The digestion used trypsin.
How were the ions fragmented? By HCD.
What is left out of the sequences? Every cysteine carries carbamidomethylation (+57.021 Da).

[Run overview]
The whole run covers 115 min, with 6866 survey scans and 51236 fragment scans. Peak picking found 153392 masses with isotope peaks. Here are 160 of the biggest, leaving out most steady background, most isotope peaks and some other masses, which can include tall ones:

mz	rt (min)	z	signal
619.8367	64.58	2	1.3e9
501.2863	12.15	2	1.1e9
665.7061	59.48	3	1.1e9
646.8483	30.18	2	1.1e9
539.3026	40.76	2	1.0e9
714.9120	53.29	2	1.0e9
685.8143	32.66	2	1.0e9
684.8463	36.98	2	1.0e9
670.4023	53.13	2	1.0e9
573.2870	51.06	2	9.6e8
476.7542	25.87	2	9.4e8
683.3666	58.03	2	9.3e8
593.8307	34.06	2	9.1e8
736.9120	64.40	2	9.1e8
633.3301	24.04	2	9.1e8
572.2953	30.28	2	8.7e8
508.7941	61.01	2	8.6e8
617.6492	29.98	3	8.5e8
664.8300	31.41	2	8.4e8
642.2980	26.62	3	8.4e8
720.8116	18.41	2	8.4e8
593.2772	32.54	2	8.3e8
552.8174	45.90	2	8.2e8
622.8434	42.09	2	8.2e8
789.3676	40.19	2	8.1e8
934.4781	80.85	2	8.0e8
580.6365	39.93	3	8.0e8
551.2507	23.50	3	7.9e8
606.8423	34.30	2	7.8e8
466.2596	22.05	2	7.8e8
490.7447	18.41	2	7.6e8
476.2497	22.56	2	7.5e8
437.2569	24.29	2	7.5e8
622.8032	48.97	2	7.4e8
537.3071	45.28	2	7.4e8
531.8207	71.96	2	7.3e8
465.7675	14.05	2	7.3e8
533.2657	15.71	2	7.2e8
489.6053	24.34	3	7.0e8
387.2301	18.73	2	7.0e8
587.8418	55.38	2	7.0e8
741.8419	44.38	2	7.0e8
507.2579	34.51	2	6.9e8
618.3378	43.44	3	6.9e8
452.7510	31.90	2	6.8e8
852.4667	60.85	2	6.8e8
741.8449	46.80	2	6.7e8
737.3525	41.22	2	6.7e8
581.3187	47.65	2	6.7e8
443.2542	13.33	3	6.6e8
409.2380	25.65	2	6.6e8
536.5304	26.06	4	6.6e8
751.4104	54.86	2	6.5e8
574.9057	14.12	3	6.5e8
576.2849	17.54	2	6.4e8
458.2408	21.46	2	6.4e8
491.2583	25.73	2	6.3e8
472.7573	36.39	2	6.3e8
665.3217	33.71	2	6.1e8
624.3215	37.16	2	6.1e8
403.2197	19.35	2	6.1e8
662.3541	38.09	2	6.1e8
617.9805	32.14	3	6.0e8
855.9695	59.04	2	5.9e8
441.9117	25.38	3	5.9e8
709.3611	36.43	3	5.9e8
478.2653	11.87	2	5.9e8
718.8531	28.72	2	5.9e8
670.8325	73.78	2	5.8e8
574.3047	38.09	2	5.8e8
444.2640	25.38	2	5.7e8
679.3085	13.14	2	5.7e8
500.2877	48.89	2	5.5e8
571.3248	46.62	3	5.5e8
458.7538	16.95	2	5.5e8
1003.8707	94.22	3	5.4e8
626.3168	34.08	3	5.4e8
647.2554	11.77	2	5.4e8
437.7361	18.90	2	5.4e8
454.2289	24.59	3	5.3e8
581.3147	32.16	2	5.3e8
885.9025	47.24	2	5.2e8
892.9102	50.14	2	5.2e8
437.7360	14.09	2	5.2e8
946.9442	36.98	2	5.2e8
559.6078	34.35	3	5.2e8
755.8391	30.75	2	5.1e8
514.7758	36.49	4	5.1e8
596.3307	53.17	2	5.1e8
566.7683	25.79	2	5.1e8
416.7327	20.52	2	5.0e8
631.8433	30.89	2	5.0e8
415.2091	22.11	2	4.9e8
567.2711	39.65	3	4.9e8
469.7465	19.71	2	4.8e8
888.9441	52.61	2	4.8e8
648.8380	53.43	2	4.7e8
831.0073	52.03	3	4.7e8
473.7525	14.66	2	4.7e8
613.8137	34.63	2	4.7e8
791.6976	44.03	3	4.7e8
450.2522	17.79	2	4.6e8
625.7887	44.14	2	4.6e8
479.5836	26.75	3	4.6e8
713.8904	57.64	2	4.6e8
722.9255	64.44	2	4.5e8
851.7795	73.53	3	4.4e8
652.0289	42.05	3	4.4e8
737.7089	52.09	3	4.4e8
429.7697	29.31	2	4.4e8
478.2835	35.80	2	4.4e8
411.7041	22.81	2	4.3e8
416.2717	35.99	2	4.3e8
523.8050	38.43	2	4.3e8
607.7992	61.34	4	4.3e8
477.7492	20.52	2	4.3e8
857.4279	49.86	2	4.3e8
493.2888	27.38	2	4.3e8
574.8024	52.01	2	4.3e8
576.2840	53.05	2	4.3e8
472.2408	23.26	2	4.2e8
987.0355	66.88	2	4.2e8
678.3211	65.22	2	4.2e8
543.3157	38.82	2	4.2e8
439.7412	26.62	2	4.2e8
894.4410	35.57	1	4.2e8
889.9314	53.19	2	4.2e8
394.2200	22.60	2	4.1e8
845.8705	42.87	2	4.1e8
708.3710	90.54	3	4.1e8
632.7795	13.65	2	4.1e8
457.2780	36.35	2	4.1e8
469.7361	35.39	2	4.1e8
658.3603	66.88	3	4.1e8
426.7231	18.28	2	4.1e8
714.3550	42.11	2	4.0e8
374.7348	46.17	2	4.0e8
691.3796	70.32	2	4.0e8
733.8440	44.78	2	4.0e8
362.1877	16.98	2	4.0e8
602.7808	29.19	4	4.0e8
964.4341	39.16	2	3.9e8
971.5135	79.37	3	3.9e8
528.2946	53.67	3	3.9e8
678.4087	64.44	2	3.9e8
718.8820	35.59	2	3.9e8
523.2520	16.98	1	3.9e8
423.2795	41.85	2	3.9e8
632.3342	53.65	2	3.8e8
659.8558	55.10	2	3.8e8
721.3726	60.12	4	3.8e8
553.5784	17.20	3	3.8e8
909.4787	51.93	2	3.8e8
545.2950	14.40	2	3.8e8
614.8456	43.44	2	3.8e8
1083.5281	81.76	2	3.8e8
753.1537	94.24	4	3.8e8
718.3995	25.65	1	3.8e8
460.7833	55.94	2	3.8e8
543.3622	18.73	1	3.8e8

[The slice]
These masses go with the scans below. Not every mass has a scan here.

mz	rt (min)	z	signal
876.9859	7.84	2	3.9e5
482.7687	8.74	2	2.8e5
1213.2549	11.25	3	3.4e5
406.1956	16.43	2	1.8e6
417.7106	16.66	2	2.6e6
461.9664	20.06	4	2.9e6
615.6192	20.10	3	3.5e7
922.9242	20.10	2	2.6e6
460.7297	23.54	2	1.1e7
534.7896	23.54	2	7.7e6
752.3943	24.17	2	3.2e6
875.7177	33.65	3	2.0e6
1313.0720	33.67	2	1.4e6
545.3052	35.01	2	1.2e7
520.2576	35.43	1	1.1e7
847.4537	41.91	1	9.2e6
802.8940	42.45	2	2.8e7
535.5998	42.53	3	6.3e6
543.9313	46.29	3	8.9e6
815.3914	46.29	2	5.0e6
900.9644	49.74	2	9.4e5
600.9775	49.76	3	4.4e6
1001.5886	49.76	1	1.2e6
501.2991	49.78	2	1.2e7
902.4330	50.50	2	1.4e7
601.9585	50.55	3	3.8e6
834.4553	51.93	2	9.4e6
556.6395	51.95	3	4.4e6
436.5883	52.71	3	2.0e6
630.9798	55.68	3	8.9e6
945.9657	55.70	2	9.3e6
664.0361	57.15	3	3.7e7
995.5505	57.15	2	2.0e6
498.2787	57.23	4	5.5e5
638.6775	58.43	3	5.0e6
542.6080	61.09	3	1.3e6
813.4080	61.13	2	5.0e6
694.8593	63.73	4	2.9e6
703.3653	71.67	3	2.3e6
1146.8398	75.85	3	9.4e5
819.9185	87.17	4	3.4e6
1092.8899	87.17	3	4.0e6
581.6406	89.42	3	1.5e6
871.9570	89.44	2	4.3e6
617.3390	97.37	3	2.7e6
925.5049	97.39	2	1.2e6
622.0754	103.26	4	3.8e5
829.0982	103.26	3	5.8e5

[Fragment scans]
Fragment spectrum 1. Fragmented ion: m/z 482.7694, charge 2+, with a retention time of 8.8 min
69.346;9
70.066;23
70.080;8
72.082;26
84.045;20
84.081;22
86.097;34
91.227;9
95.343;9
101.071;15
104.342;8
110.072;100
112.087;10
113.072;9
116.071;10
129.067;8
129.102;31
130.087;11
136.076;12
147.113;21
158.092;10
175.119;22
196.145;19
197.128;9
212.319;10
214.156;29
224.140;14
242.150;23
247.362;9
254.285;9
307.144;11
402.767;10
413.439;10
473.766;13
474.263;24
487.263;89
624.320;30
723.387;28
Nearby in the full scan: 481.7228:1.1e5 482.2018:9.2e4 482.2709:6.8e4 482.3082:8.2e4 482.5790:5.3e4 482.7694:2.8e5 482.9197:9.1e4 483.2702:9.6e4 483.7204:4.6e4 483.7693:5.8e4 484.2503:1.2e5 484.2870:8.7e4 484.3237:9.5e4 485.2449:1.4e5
ID: QLVHPASGR (good, 95%)
Explained peaks:
110.072 imm H
487.263 y5
86.097 imm L/I
624.320 y6
214.156 a2
723.387 y7
72.082 imm V
474.263 parent-NH3^2
242.150 b2
70.066 imm P
175.119 y1
84.045 imm Q-NH3
101.071 a1
224.140 b2-H2O
473.766 parent-H2O^2
158.092 y1-NH3
112.087 imm R-NH3

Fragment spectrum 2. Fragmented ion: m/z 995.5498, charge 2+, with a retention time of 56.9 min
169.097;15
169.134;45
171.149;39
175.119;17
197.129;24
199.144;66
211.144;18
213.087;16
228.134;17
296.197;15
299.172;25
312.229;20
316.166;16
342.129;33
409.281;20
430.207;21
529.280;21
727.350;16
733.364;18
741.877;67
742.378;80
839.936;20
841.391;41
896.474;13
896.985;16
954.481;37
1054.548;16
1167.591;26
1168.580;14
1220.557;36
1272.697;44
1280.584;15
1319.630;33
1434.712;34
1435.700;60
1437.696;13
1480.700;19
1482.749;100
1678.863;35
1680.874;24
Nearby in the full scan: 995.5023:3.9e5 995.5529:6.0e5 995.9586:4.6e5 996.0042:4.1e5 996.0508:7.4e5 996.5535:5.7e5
ID: VVLPVPAFNVINGGSHAGNK (good, 90%)
Explained peaks:
1482.749 y15
742.378 y15^2 isotope
741.877 y15^2
199.144 b2
169.134 internal PV-CO
841.391 y9
171.149 a2
954.481 y10
1678.863 y17
1167.591 y12
197.129 internal PV
529.280 internal PAFNV
430.207 internal PAFN
312.229 b3
839.936 y17^2
409.281 b4
211.144 internal LP
733.364 y15-NH3^2
727.350 y8
316.166 internal PAF
169.097 internal PA
896.474 y18^2
Likely co-fragmented peptide: AVGAQGAPLSQNDIDFVMR, charge 2, m/z 995.00; its peaks: y1 175.119, b3 228.134, b4 299.172, y12 1434.712, b15 1437.696

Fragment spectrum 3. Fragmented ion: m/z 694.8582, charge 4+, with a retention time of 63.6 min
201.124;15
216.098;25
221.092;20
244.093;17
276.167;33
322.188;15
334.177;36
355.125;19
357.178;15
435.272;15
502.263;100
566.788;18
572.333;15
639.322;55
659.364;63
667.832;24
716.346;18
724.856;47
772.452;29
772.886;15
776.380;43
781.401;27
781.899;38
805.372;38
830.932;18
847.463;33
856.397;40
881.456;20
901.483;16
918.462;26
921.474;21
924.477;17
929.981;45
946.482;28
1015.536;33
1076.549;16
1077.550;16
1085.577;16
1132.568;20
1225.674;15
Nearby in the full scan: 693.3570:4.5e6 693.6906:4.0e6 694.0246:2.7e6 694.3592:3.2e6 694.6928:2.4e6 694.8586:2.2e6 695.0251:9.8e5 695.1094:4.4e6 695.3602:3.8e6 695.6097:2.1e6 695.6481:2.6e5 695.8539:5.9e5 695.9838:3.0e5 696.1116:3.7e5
ID: YGLVEQDLPTVLNTTWGIHHPETR (firm, 99%)
Explained peaks:
502.263 y4
639.322 y5
724.856 y12^2
929.981 y16^2
776.380 y6
781.899 y13^2 isotope
805.372 b7
334.177 b3
276.167 y2
946.482 y8
781.401 y13^2
918.462 b8
216.098 internal NT
667.832 y11^2
921.474 y16-NH3^2
881.456 y15^2
1132.568 y9
221.092 b2
830.932 y14^2
566.788 y9^2
716.346 y12-NH3^2
244.093 internal QD
772.886 y13-NH3^2
201.124 internal TV
357.178 internal VEQ

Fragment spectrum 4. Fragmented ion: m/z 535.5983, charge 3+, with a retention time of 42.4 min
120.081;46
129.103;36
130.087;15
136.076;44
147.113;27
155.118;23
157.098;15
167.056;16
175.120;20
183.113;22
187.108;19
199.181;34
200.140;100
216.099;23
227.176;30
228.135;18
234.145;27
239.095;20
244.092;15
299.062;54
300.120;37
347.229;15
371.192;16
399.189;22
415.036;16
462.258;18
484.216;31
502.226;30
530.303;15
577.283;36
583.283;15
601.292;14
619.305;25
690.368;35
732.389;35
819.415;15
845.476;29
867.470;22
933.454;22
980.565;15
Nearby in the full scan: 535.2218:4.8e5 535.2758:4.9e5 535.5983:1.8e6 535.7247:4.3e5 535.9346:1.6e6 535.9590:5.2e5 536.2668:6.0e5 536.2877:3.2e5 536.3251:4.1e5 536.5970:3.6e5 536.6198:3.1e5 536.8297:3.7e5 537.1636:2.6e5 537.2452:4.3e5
ID: QSASQVANEIDDISK (firm, 99%)
Explained peaks:
129.103 y1-H2O
577.283 y5
690.368 y6
484.216 b5-H2O
502.226 b5
234.145 y2
147.113 y1
216.099 b2
933.454 y8
462.258 y4
583.283 b6-H2O
347.229 y3
130.087 y1-NH3
819.415 y7
601.292 b6

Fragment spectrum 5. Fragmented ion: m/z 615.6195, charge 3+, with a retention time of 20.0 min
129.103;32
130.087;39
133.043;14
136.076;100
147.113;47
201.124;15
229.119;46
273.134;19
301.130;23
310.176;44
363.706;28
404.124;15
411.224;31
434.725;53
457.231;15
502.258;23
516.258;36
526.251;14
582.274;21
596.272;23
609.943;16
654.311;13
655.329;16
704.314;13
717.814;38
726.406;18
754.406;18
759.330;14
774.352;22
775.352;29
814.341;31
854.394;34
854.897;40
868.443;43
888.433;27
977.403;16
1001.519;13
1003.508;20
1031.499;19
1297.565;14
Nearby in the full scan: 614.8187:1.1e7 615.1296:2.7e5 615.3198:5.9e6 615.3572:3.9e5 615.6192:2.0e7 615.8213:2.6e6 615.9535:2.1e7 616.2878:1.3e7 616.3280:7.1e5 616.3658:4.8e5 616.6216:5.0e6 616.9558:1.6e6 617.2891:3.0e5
ID: HYRPTVNYCQDTYK (firm, 99%)
Explained peaks:
136.076 imm Y
434.725 b7^2
147.113 y1
229.119 b3^2
310.176 y2
868.443 b7
854.897 y13^2 isotope
130.087 y1-NH3
717.814 b11^2
516.258 b8^2
854.394 y13^2
129.103 y1-H2O
814.341 y6
411.224 y3
596.272 b9^2
301.130 b2
1003.508 a8
273.134 a2
1031.499 b8
726.406 a6
754.406 b6
609.943 parent-NH3^3
977.403 y7
655.329 b5
201.124 internal TV
404.124 internal CQD
457.231 b3
526.251 y4
133.043 imm C(cam)
759.330 b12-H2O^2
654.311 y5

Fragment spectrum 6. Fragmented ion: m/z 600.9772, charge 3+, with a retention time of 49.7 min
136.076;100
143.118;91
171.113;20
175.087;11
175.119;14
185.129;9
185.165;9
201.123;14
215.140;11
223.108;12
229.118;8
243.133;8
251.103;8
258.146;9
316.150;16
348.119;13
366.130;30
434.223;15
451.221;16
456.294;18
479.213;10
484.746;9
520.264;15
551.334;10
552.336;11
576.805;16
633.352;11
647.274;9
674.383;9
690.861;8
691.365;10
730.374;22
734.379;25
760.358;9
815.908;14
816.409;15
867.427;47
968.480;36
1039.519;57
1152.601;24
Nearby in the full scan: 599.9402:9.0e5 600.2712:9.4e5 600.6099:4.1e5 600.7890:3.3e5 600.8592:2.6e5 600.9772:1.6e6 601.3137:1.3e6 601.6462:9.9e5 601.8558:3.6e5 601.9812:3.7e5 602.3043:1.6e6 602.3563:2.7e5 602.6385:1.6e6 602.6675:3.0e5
ID: GIYSDIIATHESRPEI (firm, 99%)
Explained peaks:
136.076 imm Y
143.118 a2
1039.519 y9
867.427 y7
968.480 y8
366.130 internal YSD
734.379 y13^2
1152.601 y10
730.374 y6
171.113 b2
316.150 internal SDI
576.805 y10^2
816.409 y14^2 isotope
434.223 y7^2
520.264 y9^2
201.123 internal DI-CO
815.908 y14^2
348.119 internal YSD-H2O
223.108 internal YS-CO
633.352 y11^2
691.365 y12^2 isotope
479.213 internal IYSD
185.129 internal IA
484.746 y8^2
229.118 internal DI
251.103 internal YS
243.133 y2-H2O
690.861 y12^2

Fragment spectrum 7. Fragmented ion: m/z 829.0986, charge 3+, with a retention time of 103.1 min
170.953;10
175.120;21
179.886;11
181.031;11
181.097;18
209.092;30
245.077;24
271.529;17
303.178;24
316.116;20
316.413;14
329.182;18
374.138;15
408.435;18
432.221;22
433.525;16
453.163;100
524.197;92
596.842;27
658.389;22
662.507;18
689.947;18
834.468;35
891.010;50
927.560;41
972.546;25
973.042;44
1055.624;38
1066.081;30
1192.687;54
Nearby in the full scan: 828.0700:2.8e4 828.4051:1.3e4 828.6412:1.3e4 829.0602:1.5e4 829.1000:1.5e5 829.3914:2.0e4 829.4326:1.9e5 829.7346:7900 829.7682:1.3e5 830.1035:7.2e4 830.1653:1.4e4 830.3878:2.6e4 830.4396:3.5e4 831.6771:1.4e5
ID: EPEDAYLSQLFHQVAVLLEQR (firm, 99%)
Explained peaks:
453.163 b4-H2O
524.197 b5-H2O
1192.687 y10
891.010 y15^2
973.042 y16^2 isotope
927.560 y8
1055.624 y9
834.468 y14^2
209.092 b2-H2O
596.842 y10^2
972.546 y16^2
245.077 internal ED
303.178 y2
432.221 y3
658.389 y5
175.120 y1
316.116 internal EDA
329.182 internal LSQ

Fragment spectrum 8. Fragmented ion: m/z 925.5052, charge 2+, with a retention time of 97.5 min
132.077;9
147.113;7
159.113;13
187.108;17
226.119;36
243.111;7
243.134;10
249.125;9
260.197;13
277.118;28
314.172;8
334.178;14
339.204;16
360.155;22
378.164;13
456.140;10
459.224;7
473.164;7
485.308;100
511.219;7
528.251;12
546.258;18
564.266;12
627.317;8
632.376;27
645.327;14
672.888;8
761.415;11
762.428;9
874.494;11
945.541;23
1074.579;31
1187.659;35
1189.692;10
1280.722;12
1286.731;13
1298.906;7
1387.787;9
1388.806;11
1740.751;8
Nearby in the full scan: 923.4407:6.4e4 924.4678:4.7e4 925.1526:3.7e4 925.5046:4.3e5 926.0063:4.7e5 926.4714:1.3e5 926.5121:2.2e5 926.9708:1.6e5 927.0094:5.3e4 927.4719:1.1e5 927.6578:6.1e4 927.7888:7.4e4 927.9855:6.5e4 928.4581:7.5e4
ID: SVFETVLEALEFPQIK (firm, 99%)
Explained peaks:
485.308 y4
226.119 internal PQ
1187.659 y10
1074.579 y9
277.118 internal FE
632.376 y5
945.541 y8
360.155 internal FET-H2O
546.258 b5-H2O
187.108 b2
339.204 internal PQI
334.178 b3
645.327 b6-H2O
1286.731 y11
260.197 y2
159.113 a2
378.164 internal FET
564.266 b5
761.415 y6
874.494 y7
243.134 internal LE
249.125 internal FE-CO
1387.787 y12
314.172 internal LEA
147.113 y1

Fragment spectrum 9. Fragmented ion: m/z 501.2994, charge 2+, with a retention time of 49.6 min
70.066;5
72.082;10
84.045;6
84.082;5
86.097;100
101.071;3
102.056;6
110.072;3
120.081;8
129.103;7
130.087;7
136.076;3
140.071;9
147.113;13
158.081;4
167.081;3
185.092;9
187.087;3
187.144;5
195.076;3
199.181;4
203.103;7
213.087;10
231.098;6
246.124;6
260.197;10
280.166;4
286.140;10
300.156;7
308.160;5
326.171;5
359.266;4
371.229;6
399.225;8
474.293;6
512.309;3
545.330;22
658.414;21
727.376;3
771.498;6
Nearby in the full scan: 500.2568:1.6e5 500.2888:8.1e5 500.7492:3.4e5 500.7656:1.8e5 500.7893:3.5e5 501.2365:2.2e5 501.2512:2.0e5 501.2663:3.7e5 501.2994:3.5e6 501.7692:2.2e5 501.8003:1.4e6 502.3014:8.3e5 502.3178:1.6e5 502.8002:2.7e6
ID: ETILADVIK (firm, 99%)
Explained peaks:
86.097 imm L/I
545.330 y5
658.414 y6
147.113 y1
260.197 y2
72.082 imm V
213.087 b2-H2O
286.140 internal ADV
399.225 internal LADV
300.156 internal LAD
203.103 a2
130.087 y1-NH3
129.103 y1-H2O
231.098 b2
474.293 y4
771.498 y7
84.045 imm E-H2O
102.056 a1
326.171 b3-H2O
84.082 imm K-NH3
359.266 y3

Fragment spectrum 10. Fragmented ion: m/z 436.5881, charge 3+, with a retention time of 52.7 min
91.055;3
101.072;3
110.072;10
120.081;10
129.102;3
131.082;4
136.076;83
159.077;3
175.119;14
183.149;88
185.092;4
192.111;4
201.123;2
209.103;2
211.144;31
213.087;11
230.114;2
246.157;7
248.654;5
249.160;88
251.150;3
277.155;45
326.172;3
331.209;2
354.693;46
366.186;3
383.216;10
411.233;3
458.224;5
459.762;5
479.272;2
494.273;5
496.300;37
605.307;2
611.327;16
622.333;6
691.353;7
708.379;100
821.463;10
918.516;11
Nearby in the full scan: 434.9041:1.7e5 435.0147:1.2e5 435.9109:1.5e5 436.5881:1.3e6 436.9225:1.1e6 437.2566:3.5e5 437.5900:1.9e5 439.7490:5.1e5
ID: IYIPLPDIHAR (firm, 99%)
Explained peaks:
708.379 y6
249.160 a2
183.149 internal IP-CO
136.076 imm Y
354.693 y6^2
277.155 b2
496.300 y4
211.144 internal IP
611.327 y5
175.119 y1
213.087 internal PD
918.516 y8
821.463 y7
383.216 y3
110.072 imm H
246.157 y2
691.353 y6-NH3
248.654 y4^2
459.762 y8^2
192.111 y3^2
185.092 internal PD-CO
366.186 y3-NH3
411.233 y7^2
326.172 internal LPD
251.150 internal IH
209.103 internal HA
479.272 y4-NH3

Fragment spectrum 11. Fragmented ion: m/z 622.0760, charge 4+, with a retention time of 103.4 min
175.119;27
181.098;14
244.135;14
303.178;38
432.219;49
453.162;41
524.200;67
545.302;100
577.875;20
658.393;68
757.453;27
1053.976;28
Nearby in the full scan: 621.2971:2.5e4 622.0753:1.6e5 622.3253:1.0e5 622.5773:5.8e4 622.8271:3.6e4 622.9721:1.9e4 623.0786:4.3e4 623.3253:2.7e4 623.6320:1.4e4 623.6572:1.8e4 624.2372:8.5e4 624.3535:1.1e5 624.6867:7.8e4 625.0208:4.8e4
The same neutral mass as scan 7, at another charge and at about the same time. Recurring here: that scan's y1, y2, y3 and y5.
ID: EPEDAYLSQLFHQVAVLLEQR (good, 90%)
Explained peaks:
545.302 y4
658.393 y5
524.200 b5-H2O
432.219 y3
453.162 b4-H2O
303.178 y2
757.453 y6
175.119 y1

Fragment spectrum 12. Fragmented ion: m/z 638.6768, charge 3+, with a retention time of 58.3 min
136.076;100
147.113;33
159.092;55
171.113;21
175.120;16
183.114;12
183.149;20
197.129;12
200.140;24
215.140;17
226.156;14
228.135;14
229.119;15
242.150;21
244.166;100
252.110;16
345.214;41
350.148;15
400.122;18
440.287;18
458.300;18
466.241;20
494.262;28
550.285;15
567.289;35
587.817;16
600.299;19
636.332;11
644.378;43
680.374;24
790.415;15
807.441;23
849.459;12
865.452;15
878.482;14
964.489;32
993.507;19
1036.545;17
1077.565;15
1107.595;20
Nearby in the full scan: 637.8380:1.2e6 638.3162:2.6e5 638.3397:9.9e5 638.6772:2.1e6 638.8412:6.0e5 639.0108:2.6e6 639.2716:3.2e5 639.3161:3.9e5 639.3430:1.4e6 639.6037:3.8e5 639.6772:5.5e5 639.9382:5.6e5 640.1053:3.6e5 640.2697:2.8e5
ID: AGLINHTTLDAYWLTPK (firm, 99%)
Explained peaks:
244.166 y2
136.076 imm Y
159.092 imm W
644.378 y5
345.214 y3
147.113 y1
200.140 internal IN-CO
807.441 y6
171.113 internal GL
242.150 b3
466.241 internal INHT
993.507 y8
440.287 y4-H2O
458.300 y4
1036.545 b10
215.140 internal TL
252.110 internal NH
790.415 b8-H2O
229.119 internal LD
350.148 internal YW
226.156 y2-H2O
878.482 y7
228.135 internal IN
197.129 internal TL-H2O

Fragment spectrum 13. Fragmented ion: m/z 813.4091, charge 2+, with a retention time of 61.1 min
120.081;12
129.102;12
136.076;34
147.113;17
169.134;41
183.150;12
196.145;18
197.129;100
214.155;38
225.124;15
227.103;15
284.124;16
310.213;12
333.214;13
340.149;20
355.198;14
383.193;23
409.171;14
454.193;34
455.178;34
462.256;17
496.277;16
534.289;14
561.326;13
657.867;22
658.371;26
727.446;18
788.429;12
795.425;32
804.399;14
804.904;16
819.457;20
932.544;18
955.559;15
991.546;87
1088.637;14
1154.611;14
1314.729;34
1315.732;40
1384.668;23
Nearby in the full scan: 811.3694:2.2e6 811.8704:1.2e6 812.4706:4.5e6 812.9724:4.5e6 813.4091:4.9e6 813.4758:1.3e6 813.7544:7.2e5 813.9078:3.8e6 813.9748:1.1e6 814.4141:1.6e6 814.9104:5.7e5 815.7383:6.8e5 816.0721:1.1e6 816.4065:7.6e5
ID: QLDDYPVSFVESVK (firm, 99%)
Explained peaks:
197.129 internal PV
991.546 y9
169.134 internal PV-CO
214.155 a2
454.193 b4-H2O
455.178 b4-NH3
136.076 imm Y
795.425 y7
1384.668 y12
340.149 b3-NH3
147.113 y1
462.256 y4
804.904 parent-H2O^2 isotope
496.277 y9^2
225.124 b2-NH3
1154.611 y10
804.399 parent-H2O^2
333.214 y3
561.326 y5
129.102 y1-H2O
120.081 imm F

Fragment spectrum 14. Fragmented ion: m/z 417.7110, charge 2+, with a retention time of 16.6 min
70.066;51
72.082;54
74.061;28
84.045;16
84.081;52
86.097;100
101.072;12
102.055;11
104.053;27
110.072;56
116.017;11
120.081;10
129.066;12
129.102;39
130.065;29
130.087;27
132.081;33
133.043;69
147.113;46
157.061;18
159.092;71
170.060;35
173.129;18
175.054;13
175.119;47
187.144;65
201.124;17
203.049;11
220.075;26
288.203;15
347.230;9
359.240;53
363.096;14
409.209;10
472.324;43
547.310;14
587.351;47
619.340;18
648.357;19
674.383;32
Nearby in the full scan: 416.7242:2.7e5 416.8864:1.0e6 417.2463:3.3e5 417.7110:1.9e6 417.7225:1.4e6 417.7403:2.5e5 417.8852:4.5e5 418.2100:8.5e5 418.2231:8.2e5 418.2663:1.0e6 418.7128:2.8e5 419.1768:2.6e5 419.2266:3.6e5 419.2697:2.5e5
ID: CSDIALR (firm, 99%)
Explained peaks:
86.097 imm L/I
133.043 a1
359.240 y3
175.119 y1
587.351 y5
472.324 y4
674.383 y6
220.075 a2
288.203 y2
363.096 b3

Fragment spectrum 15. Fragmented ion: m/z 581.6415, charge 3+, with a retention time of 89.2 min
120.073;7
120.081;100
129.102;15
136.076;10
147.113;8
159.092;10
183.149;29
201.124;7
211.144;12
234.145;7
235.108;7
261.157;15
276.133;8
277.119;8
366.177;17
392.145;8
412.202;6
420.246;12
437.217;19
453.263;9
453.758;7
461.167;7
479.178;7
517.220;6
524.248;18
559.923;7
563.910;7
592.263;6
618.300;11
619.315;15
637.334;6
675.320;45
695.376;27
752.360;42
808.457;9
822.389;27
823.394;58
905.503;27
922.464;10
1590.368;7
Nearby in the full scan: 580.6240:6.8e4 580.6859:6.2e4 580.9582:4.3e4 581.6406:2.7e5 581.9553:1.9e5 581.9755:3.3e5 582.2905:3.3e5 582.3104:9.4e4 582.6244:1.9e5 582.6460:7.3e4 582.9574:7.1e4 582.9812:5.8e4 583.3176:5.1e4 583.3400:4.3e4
ID: LSFEDFVPIFQSVSK (firm, 99%)
Explained peaks:
120.081 imm F
695.376 y6
905.503 y8
129.102 y1-H2O
420.246 y4
453.263 y8^2
808.457 y7
392.145 internal FED
147.113 y1
234.145 y2
479.178 internal SFED
201.124 b2
592.263 b5
Likely co-fragmented peptide: DLHASLDAVFGGNWNK, charge 3, m/z 581.95; its peaks: y2 261.157, b3 366.177, b4 437.217, b5 524.248, y5 618.300, b6 637.334, y6 675.320, b7 752.360, y7 822.389, b8 823.394, b9 922.464

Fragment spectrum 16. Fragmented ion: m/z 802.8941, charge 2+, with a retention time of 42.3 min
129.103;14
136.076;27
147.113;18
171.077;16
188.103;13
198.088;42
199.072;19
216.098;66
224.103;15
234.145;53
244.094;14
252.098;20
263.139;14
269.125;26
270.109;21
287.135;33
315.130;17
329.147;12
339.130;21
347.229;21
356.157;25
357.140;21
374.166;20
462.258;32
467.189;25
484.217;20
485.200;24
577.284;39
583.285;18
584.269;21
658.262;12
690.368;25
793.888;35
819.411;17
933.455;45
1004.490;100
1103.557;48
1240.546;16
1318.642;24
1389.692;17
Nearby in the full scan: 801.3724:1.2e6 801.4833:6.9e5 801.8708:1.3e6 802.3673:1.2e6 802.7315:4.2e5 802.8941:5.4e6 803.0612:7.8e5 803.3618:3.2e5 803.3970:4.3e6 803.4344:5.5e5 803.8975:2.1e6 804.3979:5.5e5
The same neutral mass as scan 4, at another charge and at about the same time. Shared peaks include scan 4's y1, y2, y3, y4, y5, y6, y7 and y8.
ID: QSASQVANEIDDISK (firm, 99%)
Explained peaks:
1004.490 y9
216.098 b2
234.145 y2
1103.557 y10
933.455 y8
198.088 b2-H2O
577.284 y5
793.888 parent-H2O^2
287.135 b3
462.258 y4
269.125 b3-H2O
690.368 y6
356.157 b4-H2O
485.200 b5-NH3
1318.642 y12
584.269 b6-NH3
357.140 b4-NH3
270.109 b3-NH3
347.229 y3
484.217 b5-H2O
374.166 b4
199.072 b2-NH3
583.285 b6-H2O
147.113 y1
315.130 internal ANE
819.411 y7
1389.692 y13
1240.546 b12-H2O
129.103 y1-H2O
244.094 internal NE
188.103 a2

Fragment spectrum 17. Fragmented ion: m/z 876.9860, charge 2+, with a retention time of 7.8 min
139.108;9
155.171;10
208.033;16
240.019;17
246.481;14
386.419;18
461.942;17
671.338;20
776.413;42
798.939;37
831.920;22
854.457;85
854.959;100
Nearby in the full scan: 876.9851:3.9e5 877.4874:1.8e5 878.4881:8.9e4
ID: NIGEGVTVKAVDPVPEK picked at isotope +1 (speculative, 30%)
Explained peaks:
854.457 y8
671.338 b7

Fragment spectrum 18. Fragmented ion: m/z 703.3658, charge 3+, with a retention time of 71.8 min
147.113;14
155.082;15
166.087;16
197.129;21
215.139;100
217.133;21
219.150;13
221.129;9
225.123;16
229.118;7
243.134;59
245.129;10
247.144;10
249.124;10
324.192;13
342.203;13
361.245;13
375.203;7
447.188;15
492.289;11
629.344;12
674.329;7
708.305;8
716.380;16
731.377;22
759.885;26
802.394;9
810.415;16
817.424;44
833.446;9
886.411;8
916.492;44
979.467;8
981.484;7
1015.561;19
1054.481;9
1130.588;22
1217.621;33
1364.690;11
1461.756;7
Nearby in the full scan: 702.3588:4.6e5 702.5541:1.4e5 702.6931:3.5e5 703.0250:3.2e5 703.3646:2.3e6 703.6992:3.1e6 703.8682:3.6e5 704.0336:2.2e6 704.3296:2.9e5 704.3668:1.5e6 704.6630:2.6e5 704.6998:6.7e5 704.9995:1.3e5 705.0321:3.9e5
ID: ELVFTGPFSDVVTSHMTLK (firm, 99%)
Explained peaks:
215.139 a2
243.134 b2
817.424 y7
916.492 y8
1217.621 y11
759.885 y14^2
731.377 y13^2
1130.588 y10
217.133 internal PF-CO
1015.561 y9
810.415 y15^2
225.123 b2-H2O
716.380 y6
447.188 internal PFSD
155.082 internal GP
147.113 y1
219.150 internal VF-CO
324.192 b3-H2O
342.203 b3
361.245 y3
629.344 y5
1364.690 y12
492.289 y4
249.124 internal FT
245.129 internal PF
247.144 internal VF
221.129 internal FT-CO
674.329 y12-NH3^2
981.484 b18^2

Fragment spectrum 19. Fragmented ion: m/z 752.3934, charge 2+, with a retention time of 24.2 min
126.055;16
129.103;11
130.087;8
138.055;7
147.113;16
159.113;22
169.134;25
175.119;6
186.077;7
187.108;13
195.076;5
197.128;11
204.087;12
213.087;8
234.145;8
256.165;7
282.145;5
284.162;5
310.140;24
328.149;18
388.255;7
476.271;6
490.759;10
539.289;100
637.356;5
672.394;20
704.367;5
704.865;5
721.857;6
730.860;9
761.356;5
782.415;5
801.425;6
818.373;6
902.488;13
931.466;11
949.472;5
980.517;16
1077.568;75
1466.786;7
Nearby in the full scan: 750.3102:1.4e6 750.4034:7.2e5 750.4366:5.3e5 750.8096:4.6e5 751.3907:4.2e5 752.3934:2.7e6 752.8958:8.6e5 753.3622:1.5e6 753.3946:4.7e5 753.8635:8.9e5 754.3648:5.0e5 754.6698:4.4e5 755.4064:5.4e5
ID: [Acetyl]-TSPVPPTHQEAGLK (firm, 99%)
Explained peaks:
539.289 y10^2
1077.568 y10
169.134 internal PV-CO
310.140 b3-H2O
328.149 b3
147.113 y1
980.517 y9
129.103 y1-H2O
197.128 internal PV
490.759 y9^2
130.087 y1-NH3
213.087 b2-H2O
388.255 y4
637.356 y12^2
704.367 b7-H2O
284.162 internal SPV
782.415 y7

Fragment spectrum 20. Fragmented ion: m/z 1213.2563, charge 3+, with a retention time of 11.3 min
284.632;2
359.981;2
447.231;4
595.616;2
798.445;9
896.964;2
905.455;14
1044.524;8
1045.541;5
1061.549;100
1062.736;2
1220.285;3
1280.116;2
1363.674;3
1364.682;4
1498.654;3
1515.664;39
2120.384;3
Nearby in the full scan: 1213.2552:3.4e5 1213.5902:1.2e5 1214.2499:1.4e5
ID: no peptide assigned

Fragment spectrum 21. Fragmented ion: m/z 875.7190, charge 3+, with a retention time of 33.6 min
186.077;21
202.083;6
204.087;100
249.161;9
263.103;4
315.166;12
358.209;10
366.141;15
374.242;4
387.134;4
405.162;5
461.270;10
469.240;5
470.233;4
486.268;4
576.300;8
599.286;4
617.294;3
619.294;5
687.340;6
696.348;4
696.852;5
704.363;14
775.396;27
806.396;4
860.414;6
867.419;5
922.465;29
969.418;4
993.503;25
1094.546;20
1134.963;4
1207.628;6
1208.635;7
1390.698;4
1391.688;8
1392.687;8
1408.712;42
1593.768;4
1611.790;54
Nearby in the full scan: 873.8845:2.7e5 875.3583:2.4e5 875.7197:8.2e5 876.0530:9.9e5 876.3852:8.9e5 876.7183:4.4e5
ID: SN[Glycan:HexNAc2Hex5]LTAFAQDSNIK (good, 90%)
Explained peaks:
204.087 HexNAc
1611.790 Y1
1408.712 Y0
922.465 y8
775.396 y7
993.503 y9
186.077 HexNAc-H2O
1094.546 y10
366.141 HexHexNAc
704.363 y6
315.166 b3
461.270 y4
576.300 y5
1208.635 y11 isotope
1207.628 y11
687.340 b7-H2O
202.083 b2
469.240 b5-H2O
806.396 Y1^2
374.242 y3
617.294 b6-NH3

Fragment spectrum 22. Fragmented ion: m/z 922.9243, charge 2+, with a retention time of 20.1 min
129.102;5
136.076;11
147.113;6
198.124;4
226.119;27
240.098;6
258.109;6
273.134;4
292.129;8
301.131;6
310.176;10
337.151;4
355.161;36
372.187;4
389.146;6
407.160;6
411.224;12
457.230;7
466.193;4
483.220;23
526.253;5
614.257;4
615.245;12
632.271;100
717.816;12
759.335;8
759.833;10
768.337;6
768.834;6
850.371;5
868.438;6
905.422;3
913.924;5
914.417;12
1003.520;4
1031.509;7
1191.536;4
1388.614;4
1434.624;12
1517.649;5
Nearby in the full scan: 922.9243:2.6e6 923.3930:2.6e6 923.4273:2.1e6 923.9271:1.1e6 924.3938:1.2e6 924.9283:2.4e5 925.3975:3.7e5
The same neutral mass as scan 5, in a different charge state and at about the same time. Recurring here: scan 5's b3, b7, b8, b11^2, y1, y2, y3 and y4.
ID: HYRPTVNYCQDTYK (firm, 99%)
Explained peaks:
1434.624 b11
411.224 y3
914.417 parent-NH3^2
717.816 b11^2
136.076 imm Y
310.176 y2
759.833 b12-NH3^2
759.335 b12-H2O^2
457.230 b3
1031.509 b8
768.834 b12^2 isotope
868.438 b7
301.131 b2
147.113 y1
768.337 b12^2
526.253 y4
129.102 y1-H2O
1517.649 b12-H2O
913.924 parent-H2O^2
273.134 a2
1388.614 y11
1191.536 b9

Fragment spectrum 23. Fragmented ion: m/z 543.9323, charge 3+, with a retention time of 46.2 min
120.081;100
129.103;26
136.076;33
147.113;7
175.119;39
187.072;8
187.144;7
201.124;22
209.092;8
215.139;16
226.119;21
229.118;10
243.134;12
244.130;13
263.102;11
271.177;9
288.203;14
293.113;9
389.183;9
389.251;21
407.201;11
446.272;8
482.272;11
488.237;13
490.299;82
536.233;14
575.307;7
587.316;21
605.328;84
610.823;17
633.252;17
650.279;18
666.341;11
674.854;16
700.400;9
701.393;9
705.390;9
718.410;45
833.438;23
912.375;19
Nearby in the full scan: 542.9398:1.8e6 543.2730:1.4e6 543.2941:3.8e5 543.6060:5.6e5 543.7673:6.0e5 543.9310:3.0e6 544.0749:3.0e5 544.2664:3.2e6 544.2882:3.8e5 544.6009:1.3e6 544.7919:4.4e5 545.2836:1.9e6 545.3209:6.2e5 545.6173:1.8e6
ID: DKYENFDLDTTLR (firm, 99%)
Explained peaks:
120.081 imm F
605.328 y5
490.299 y4
718.410 y6
175.119 y1
136.076 imm Y
833.438 y7
201.124 internal DL-CO
226.119 b2-H2O
389.251 y3
587.316 y5-H2O
912.375 b7
650.279 b5
633.252 b5-NH3
215.139 internal TL
288.203 y2
536.233 b4
244.130 b2
263.102 internal FD
229.118 internal DL
293.113 internal YE
389.183 b3-H2O
271.177 y2-NH3
700.400 y6-H2O
187.144 internal TL-CO

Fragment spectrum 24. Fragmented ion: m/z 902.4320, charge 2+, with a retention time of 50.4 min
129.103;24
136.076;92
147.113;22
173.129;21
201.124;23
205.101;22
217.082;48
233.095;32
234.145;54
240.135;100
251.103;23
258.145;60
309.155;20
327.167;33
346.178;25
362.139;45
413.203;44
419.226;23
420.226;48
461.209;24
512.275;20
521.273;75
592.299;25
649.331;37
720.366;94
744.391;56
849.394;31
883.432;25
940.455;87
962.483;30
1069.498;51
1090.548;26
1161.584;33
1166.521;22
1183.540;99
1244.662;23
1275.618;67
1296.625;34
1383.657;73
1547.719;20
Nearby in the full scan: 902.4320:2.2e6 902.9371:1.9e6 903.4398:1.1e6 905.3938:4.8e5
ID: GSIYSLNEGYAQTWSK (firm, 99%)
Explained peaks:
240.135 b3-H2O
1183.540 y10
720.366 y6
136.076 imm Y
940.455 y8
521.273 y4
1383.657 y12
258.145 b3
234.145 y2
1069.498 y9
420.226 y3
649.331 y5
1296.625 y11
233.095 internal YS-H2O
883.432 y7
129.103 y1-H2O
201.124 internal SI
251.103 internal YS
147.113 y1
1166.521 y10-NH3
173.129 internal SI-CO
Likely co-fragmented peptide: SEITVNAQLEQSTEQK, charge 2, m/z 902.95; its peaks: b2 217.082, y5 592.299, y7 849.394, y8 962.483, y10 1161.584, y11 1275.618

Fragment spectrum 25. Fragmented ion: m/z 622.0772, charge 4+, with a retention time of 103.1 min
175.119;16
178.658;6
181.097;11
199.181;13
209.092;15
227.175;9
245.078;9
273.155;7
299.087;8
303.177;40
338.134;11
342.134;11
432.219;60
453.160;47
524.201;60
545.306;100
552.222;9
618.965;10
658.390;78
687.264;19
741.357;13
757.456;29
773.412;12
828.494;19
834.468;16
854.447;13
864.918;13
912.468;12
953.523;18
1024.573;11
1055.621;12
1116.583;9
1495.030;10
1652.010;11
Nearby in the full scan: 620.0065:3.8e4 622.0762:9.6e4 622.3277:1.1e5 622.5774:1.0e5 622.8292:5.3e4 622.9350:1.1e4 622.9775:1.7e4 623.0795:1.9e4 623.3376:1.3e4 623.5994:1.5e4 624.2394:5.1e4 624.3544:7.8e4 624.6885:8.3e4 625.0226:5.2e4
Same precursor as scan 11 and at about the same time. Recurring here: that scan's y1, y2, y3, y4, y5 and y6.
ID: EPEDAYLSQLFHQVAVLLEQR (good, 90%)
Explained peaks:
545.306 y4
658.390 y5
524.201 b5-H2O
432.219 y3
453.160 b4-H2O
303.177 y2
757.456 y6
687.264 b6-H2O
828.494 y7
834.468 y14^2
175.119 y1
209.092 b2-H2O
864.918 b15^2
199.181 internal LL-CO
1055.621 y9
338.134 b3-H2O
227.175 internal LL
245.078 internal ED
273.155 y4^2

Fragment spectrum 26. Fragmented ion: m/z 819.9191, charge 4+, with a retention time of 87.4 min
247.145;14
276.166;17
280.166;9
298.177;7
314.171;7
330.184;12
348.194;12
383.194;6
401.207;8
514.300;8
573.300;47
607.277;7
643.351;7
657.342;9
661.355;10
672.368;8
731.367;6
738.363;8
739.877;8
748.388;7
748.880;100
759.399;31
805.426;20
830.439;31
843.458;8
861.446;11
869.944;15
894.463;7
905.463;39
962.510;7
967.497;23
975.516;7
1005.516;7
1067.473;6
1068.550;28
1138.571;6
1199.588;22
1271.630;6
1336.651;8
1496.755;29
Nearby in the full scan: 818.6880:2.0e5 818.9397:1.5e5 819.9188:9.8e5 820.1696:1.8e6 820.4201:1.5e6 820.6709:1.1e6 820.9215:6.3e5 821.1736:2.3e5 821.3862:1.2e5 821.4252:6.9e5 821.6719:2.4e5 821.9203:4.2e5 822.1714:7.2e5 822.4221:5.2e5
ID: VFTLAESLGGYESLAELPSIMTHASVPAETR (firm, 99%)
Explained peaks:
748.880 y14^2
573.300 y5
905.463 y17^2
759.399 y7
830.439 y8
1496.755 y14
1068.550 y10
967.497 y9
1199.588 y11
805.426 y15^2
276.166 y2
869.944 y16^2
247.145 b2
330.184 b3-H2O
348.194 b3
661.355 b6
280.166 internal LPS-H2O
843.458 b8-H2O
739.877 y14-H2O^2
672.368 y6
1336.651 b13-H2O
514.300 b5-H2O
748.388 b7
314.171 internal LAE
298.177 internal LPS
1005.516 y19^2
643.351 b6-H2O
975.516 b10
1138.571 b11

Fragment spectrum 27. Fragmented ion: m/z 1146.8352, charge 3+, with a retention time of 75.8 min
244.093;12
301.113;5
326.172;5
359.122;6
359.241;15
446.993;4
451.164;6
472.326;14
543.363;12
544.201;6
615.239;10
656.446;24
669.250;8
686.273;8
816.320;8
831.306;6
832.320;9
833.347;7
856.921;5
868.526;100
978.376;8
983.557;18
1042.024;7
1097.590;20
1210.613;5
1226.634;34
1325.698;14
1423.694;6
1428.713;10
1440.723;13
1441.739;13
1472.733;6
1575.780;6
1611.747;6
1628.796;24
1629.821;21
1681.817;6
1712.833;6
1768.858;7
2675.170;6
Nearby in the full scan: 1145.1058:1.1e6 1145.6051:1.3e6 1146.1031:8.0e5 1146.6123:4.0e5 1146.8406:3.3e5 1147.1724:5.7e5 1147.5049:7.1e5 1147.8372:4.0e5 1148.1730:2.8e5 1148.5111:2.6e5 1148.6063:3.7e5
ID: NEDGQAAFGGGGNGMDNAFGMDVENDPDLALALR (firm, 99%)
Explained peaks:
868.526 y8
1226.634 y11
656.446 y6
1628.796 y15
1097.590 y10
983.557 y9
359.241 y3
472.326 y4
1325.698 y12
1441.739 y13 isotope
1440.723 y13
543.363 y5
244.093 b2
615.239 b6
816.320 b8-NH3
669.250 b7-NH3
686.273 b7
833.347 b8
544.201 b5
359.122 b3
1423.694 y13-NH3
1611.747 y15-NH3
451.164 internal FGMD
301.113 internal DGQ
326.172 internal PDL

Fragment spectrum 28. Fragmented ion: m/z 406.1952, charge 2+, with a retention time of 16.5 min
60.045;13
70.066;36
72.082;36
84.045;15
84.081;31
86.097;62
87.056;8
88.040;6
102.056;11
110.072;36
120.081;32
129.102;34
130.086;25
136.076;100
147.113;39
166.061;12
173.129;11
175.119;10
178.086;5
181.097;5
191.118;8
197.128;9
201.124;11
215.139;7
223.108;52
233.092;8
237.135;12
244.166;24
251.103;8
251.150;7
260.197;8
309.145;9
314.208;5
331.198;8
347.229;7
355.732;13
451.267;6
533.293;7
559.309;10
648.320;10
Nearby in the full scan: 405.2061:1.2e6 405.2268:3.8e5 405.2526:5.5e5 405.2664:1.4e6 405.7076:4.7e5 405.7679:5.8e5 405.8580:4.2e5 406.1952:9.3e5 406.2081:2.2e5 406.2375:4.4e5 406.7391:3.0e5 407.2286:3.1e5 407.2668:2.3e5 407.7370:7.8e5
ID: YDADSLK (firm, 99%)
Explained peaks:
136.076 imm Y
86.097 imm L/I
147.113 y1
129.102 y1-H2O
84.081 imm K-NH3
130.086 y1-NH3
60.045 imm S
648.320 y6
260.197 y2
251.103 a2
533.293 y5
347.229 y3
88.040 imm D

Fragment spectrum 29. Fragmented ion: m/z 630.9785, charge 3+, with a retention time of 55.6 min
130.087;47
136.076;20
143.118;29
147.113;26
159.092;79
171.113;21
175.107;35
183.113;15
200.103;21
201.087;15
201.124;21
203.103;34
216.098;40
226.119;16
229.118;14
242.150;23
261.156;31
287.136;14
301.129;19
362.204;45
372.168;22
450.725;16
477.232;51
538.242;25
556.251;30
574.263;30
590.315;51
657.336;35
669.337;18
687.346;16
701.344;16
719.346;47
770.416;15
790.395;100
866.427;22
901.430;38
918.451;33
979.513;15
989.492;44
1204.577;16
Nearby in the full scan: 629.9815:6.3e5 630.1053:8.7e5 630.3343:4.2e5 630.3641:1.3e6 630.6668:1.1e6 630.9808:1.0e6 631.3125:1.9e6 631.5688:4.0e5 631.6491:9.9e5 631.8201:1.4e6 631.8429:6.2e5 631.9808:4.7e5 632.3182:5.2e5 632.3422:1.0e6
ID: TTWGGAISQAQAELDTNK (firm, 99%)
Explained peaks:
790.395 y7
159.092 imm W
590.315 y5
477.232 y4
130.087 y1-NH3
362.204 y3
989.492 y9
216.098 internal SQ
901.430 y8-NH3
175.107 a2
203.103 b2
918.451 y8
261.156 y2
574.263 b6
556.251 b6-H2O
147.113 y1
242.150 internal GAI
372.168 internal WGGA
201.124 internal IS
200.103 internal QA
301.129 internal WGG
669.337 b7-H2O
450.725 y8-H2O^2
1204.577 y11
687.346 b7
701.344 y6-H2O
183.113 internal IS-H2O
201.087 internal AE
287.136 internal SQA
229.118 internal LD

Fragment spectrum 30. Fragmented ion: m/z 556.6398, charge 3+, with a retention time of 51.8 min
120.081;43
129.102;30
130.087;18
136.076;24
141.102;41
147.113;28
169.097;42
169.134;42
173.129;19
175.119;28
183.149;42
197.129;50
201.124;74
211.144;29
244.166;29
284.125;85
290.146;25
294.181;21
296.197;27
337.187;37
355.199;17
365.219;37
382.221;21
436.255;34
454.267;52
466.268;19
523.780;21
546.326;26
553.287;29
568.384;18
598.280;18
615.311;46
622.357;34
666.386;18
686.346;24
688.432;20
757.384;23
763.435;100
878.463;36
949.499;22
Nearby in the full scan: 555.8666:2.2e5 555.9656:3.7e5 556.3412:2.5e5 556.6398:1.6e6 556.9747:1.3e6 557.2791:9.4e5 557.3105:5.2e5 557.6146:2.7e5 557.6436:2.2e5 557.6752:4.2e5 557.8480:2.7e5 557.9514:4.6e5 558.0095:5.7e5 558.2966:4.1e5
ID: PVVSAPAPADPLSTAFK (firm, 99%)
Explained peaks:
763.435 y7
284.125 internal PAD
201.124 internal LS
454.267 b5
197.129 b2
120.081 imm F
183.149 internal PL-CO
169.097 internal AP
169.134 a2
141.102 internal AP-CO
365.219 y3
337.187 internal APAP
878.463 y8
436.255 b5-H2O
622.357 b7
129.102 y1-H2O
211.144 internal PL
147.113 y1
296.197 b3
949.499 y9
523.780 y10^2
382.221 y7^2
294.181 y2
173.129 internal LS-CO
466.268 y4
666.386 y6
130.087 y1-NH3
355.199 internal VSAP

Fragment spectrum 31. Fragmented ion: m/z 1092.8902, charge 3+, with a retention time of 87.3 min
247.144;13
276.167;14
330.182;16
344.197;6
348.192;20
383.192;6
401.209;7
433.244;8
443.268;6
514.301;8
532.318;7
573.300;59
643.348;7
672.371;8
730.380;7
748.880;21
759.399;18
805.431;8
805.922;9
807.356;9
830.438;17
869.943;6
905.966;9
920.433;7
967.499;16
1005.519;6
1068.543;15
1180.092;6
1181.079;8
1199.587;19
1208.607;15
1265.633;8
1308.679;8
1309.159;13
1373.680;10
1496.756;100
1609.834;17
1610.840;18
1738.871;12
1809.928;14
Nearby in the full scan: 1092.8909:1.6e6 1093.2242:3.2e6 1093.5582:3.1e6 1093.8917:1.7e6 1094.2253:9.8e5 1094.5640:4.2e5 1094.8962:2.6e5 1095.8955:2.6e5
The same neutral mass as scan 26, in a different charge state and at about the same time. Shared peaks include scan 26's y9, y10, y11, y14, y14^2, y15^2, y16^2 and y19^2.
ID: VFTLAESLGGYESLAELPSIMTHASVPAETR (firm, 99%)
Explained peaks:
1496.756 y14
573.300 y5
748.880 y14^2
348.192 b3
1199.587 y11
1610.840 y15 isotope
759.399 y7
830.438 y8
1609.834 y15
967.499 y9
330.182 b3-H2O
1208.607 y23^2
1068.543 y10
1809.928 y17
276.167 y2
247.144 b2
1738.871 y16
514.301 b5-H2O
433.244 internal FTLA
672.371 y6
805.431 y15^2
730.380 b7-H2O
532.318 b5
643.348 b6-H2O
1005.519 y19^2
443.268 b4-H2O
1180.092 y22^2
869.943 y16^2

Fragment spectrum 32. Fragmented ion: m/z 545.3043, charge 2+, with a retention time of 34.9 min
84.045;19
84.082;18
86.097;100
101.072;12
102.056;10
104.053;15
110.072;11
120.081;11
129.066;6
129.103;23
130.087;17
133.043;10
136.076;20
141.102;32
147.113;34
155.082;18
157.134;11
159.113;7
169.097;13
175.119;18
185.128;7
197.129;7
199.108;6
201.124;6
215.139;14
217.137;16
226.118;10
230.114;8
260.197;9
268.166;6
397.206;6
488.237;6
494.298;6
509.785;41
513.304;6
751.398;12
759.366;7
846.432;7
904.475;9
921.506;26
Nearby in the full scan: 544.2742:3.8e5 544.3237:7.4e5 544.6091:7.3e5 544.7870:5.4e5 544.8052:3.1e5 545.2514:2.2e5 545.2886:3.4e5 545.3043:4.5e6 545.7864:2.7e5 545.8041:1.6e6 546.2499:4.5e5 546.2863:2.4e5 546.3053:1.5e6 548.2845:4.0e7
ID: APGLEQYAIK (firm, 99%)
Explained peaks:
86.097 imm L/I
509.785 y9^2
147.113 y1
141.102 a2
921.506 y8
129.103 y1-H2O
136.076 imm Y
84.045 imm E-H2O
155.082 internal PG
84.082 imm K-NH3
130.087 y1-NH3
169.097 b2
101.072 imm Q
751.398 y6
157.134 internal AI-CO
102.056 imm E
226.118 b3
260.197 y2
904.475 y8-NH3
185.128 internal AI
759.366 b7
268.166 internal PGL
397.206 internal PGLE
494.298 y4

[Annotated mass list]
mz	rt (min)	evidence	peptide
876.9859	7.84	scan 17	NIGEGVTVKAVDPVPEK picked at isotope +1 (only a guess)
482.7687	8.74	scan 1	QLVHPASGR
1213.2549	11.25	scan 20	not assigned
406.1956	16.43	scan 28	YDADSLK
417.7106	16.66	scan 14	CSDIALR
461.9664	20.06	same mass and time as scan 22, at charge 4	HYRPTVNYCQDTYK
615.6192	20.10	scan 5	HYRPTVNYCQDTYK
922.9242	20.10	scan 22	HYRPTVNYCQDTYK
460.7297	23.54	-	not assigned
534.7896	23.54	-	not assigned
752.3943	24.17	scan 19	[Acetyl]-TSPVPPTHQEAGLK
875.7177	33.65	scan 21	SN[Glycan:HexNAc2Hex5]LTAFAQDSNIK
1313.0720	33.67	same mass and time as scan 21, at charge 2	SN[Glycan:HexNAc2Hex5]LTAFAQDSNIK
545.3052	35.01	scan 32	APGLEQYAIK
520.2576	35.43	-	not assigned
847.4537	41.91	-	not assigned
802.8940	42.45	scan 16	QSASQVANEIDDISK
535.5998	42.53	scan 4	QSASQVANEIDDISK
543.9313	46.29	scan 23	DKYENFDLDTTLR
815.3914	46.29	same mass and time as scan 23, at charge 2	DKYENFDLDTTLR
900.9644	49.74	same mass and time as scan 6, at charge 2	GIYSDIIATHESRPEI
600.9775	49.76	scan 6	GIYSDIIATHESRPEI
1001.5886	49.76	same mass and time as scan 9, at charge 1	ETILADVIK
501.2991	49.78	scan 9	ETILADVIK
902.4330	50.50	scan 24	GSIYSLNEGYAQTWSK
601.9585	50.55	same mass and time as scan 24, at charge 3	GSIYSLNEGYAQTWSK
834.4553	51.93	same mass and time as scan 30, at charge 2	PVVSAPAPADPLSTAFK
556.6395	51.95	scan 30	PVVSAPAPADPLSTAFK
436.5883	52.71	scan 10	IYIPLPDIHAR
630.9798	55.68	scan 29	TTWGGAISQAQAELDTNK
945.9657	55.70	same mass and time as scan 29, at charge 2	TTWGGAISQAQAELDTNK
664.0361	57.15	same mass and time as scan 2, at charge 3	VVLPVPAFNVINGGSHAGNK
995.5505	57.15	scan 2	VVLPVPAFNVINGGSHAGNK
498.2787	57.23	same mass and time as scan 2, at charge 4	VVLPVPAFNVINGGSHAGNK
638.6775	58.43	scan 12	AGLINHTTLDAYWLTPK
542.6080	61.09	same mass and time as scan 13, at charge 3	QLDDYPVSFVESVK
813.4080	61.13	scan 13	QLDDYPVSFVESVK
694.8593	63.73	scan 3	YGLVEQDLPTVLNTTWGIHHPETR
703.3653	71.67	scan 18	ELVFTGPFSDVVTSHMTLK
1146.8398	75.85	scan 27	NEDGQAAFGGGGNGMDNAFGMDVENDPDLALALR
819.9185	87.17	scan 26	VFTLAESLGGYESLAELPSIMTHASVPAETR
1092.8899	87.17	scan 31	VFTLAESLGGYESLAELPSIMTHASVPAETR
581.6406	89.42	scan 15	LSFEDFVPIFQSVSK
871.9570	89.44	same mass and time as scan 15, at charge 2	LSFEDFVPIFQSVSK
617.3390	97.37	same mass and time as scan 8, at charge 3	SVFETVLEALEFPQIK
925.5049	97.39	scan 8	SVFETVLEALEFPQIK
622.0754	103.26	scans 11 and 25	EPEDAYLSQLFHQVAVLLEQR
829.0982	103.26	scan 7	EPEDAYLSQLFHQVAVLLEQR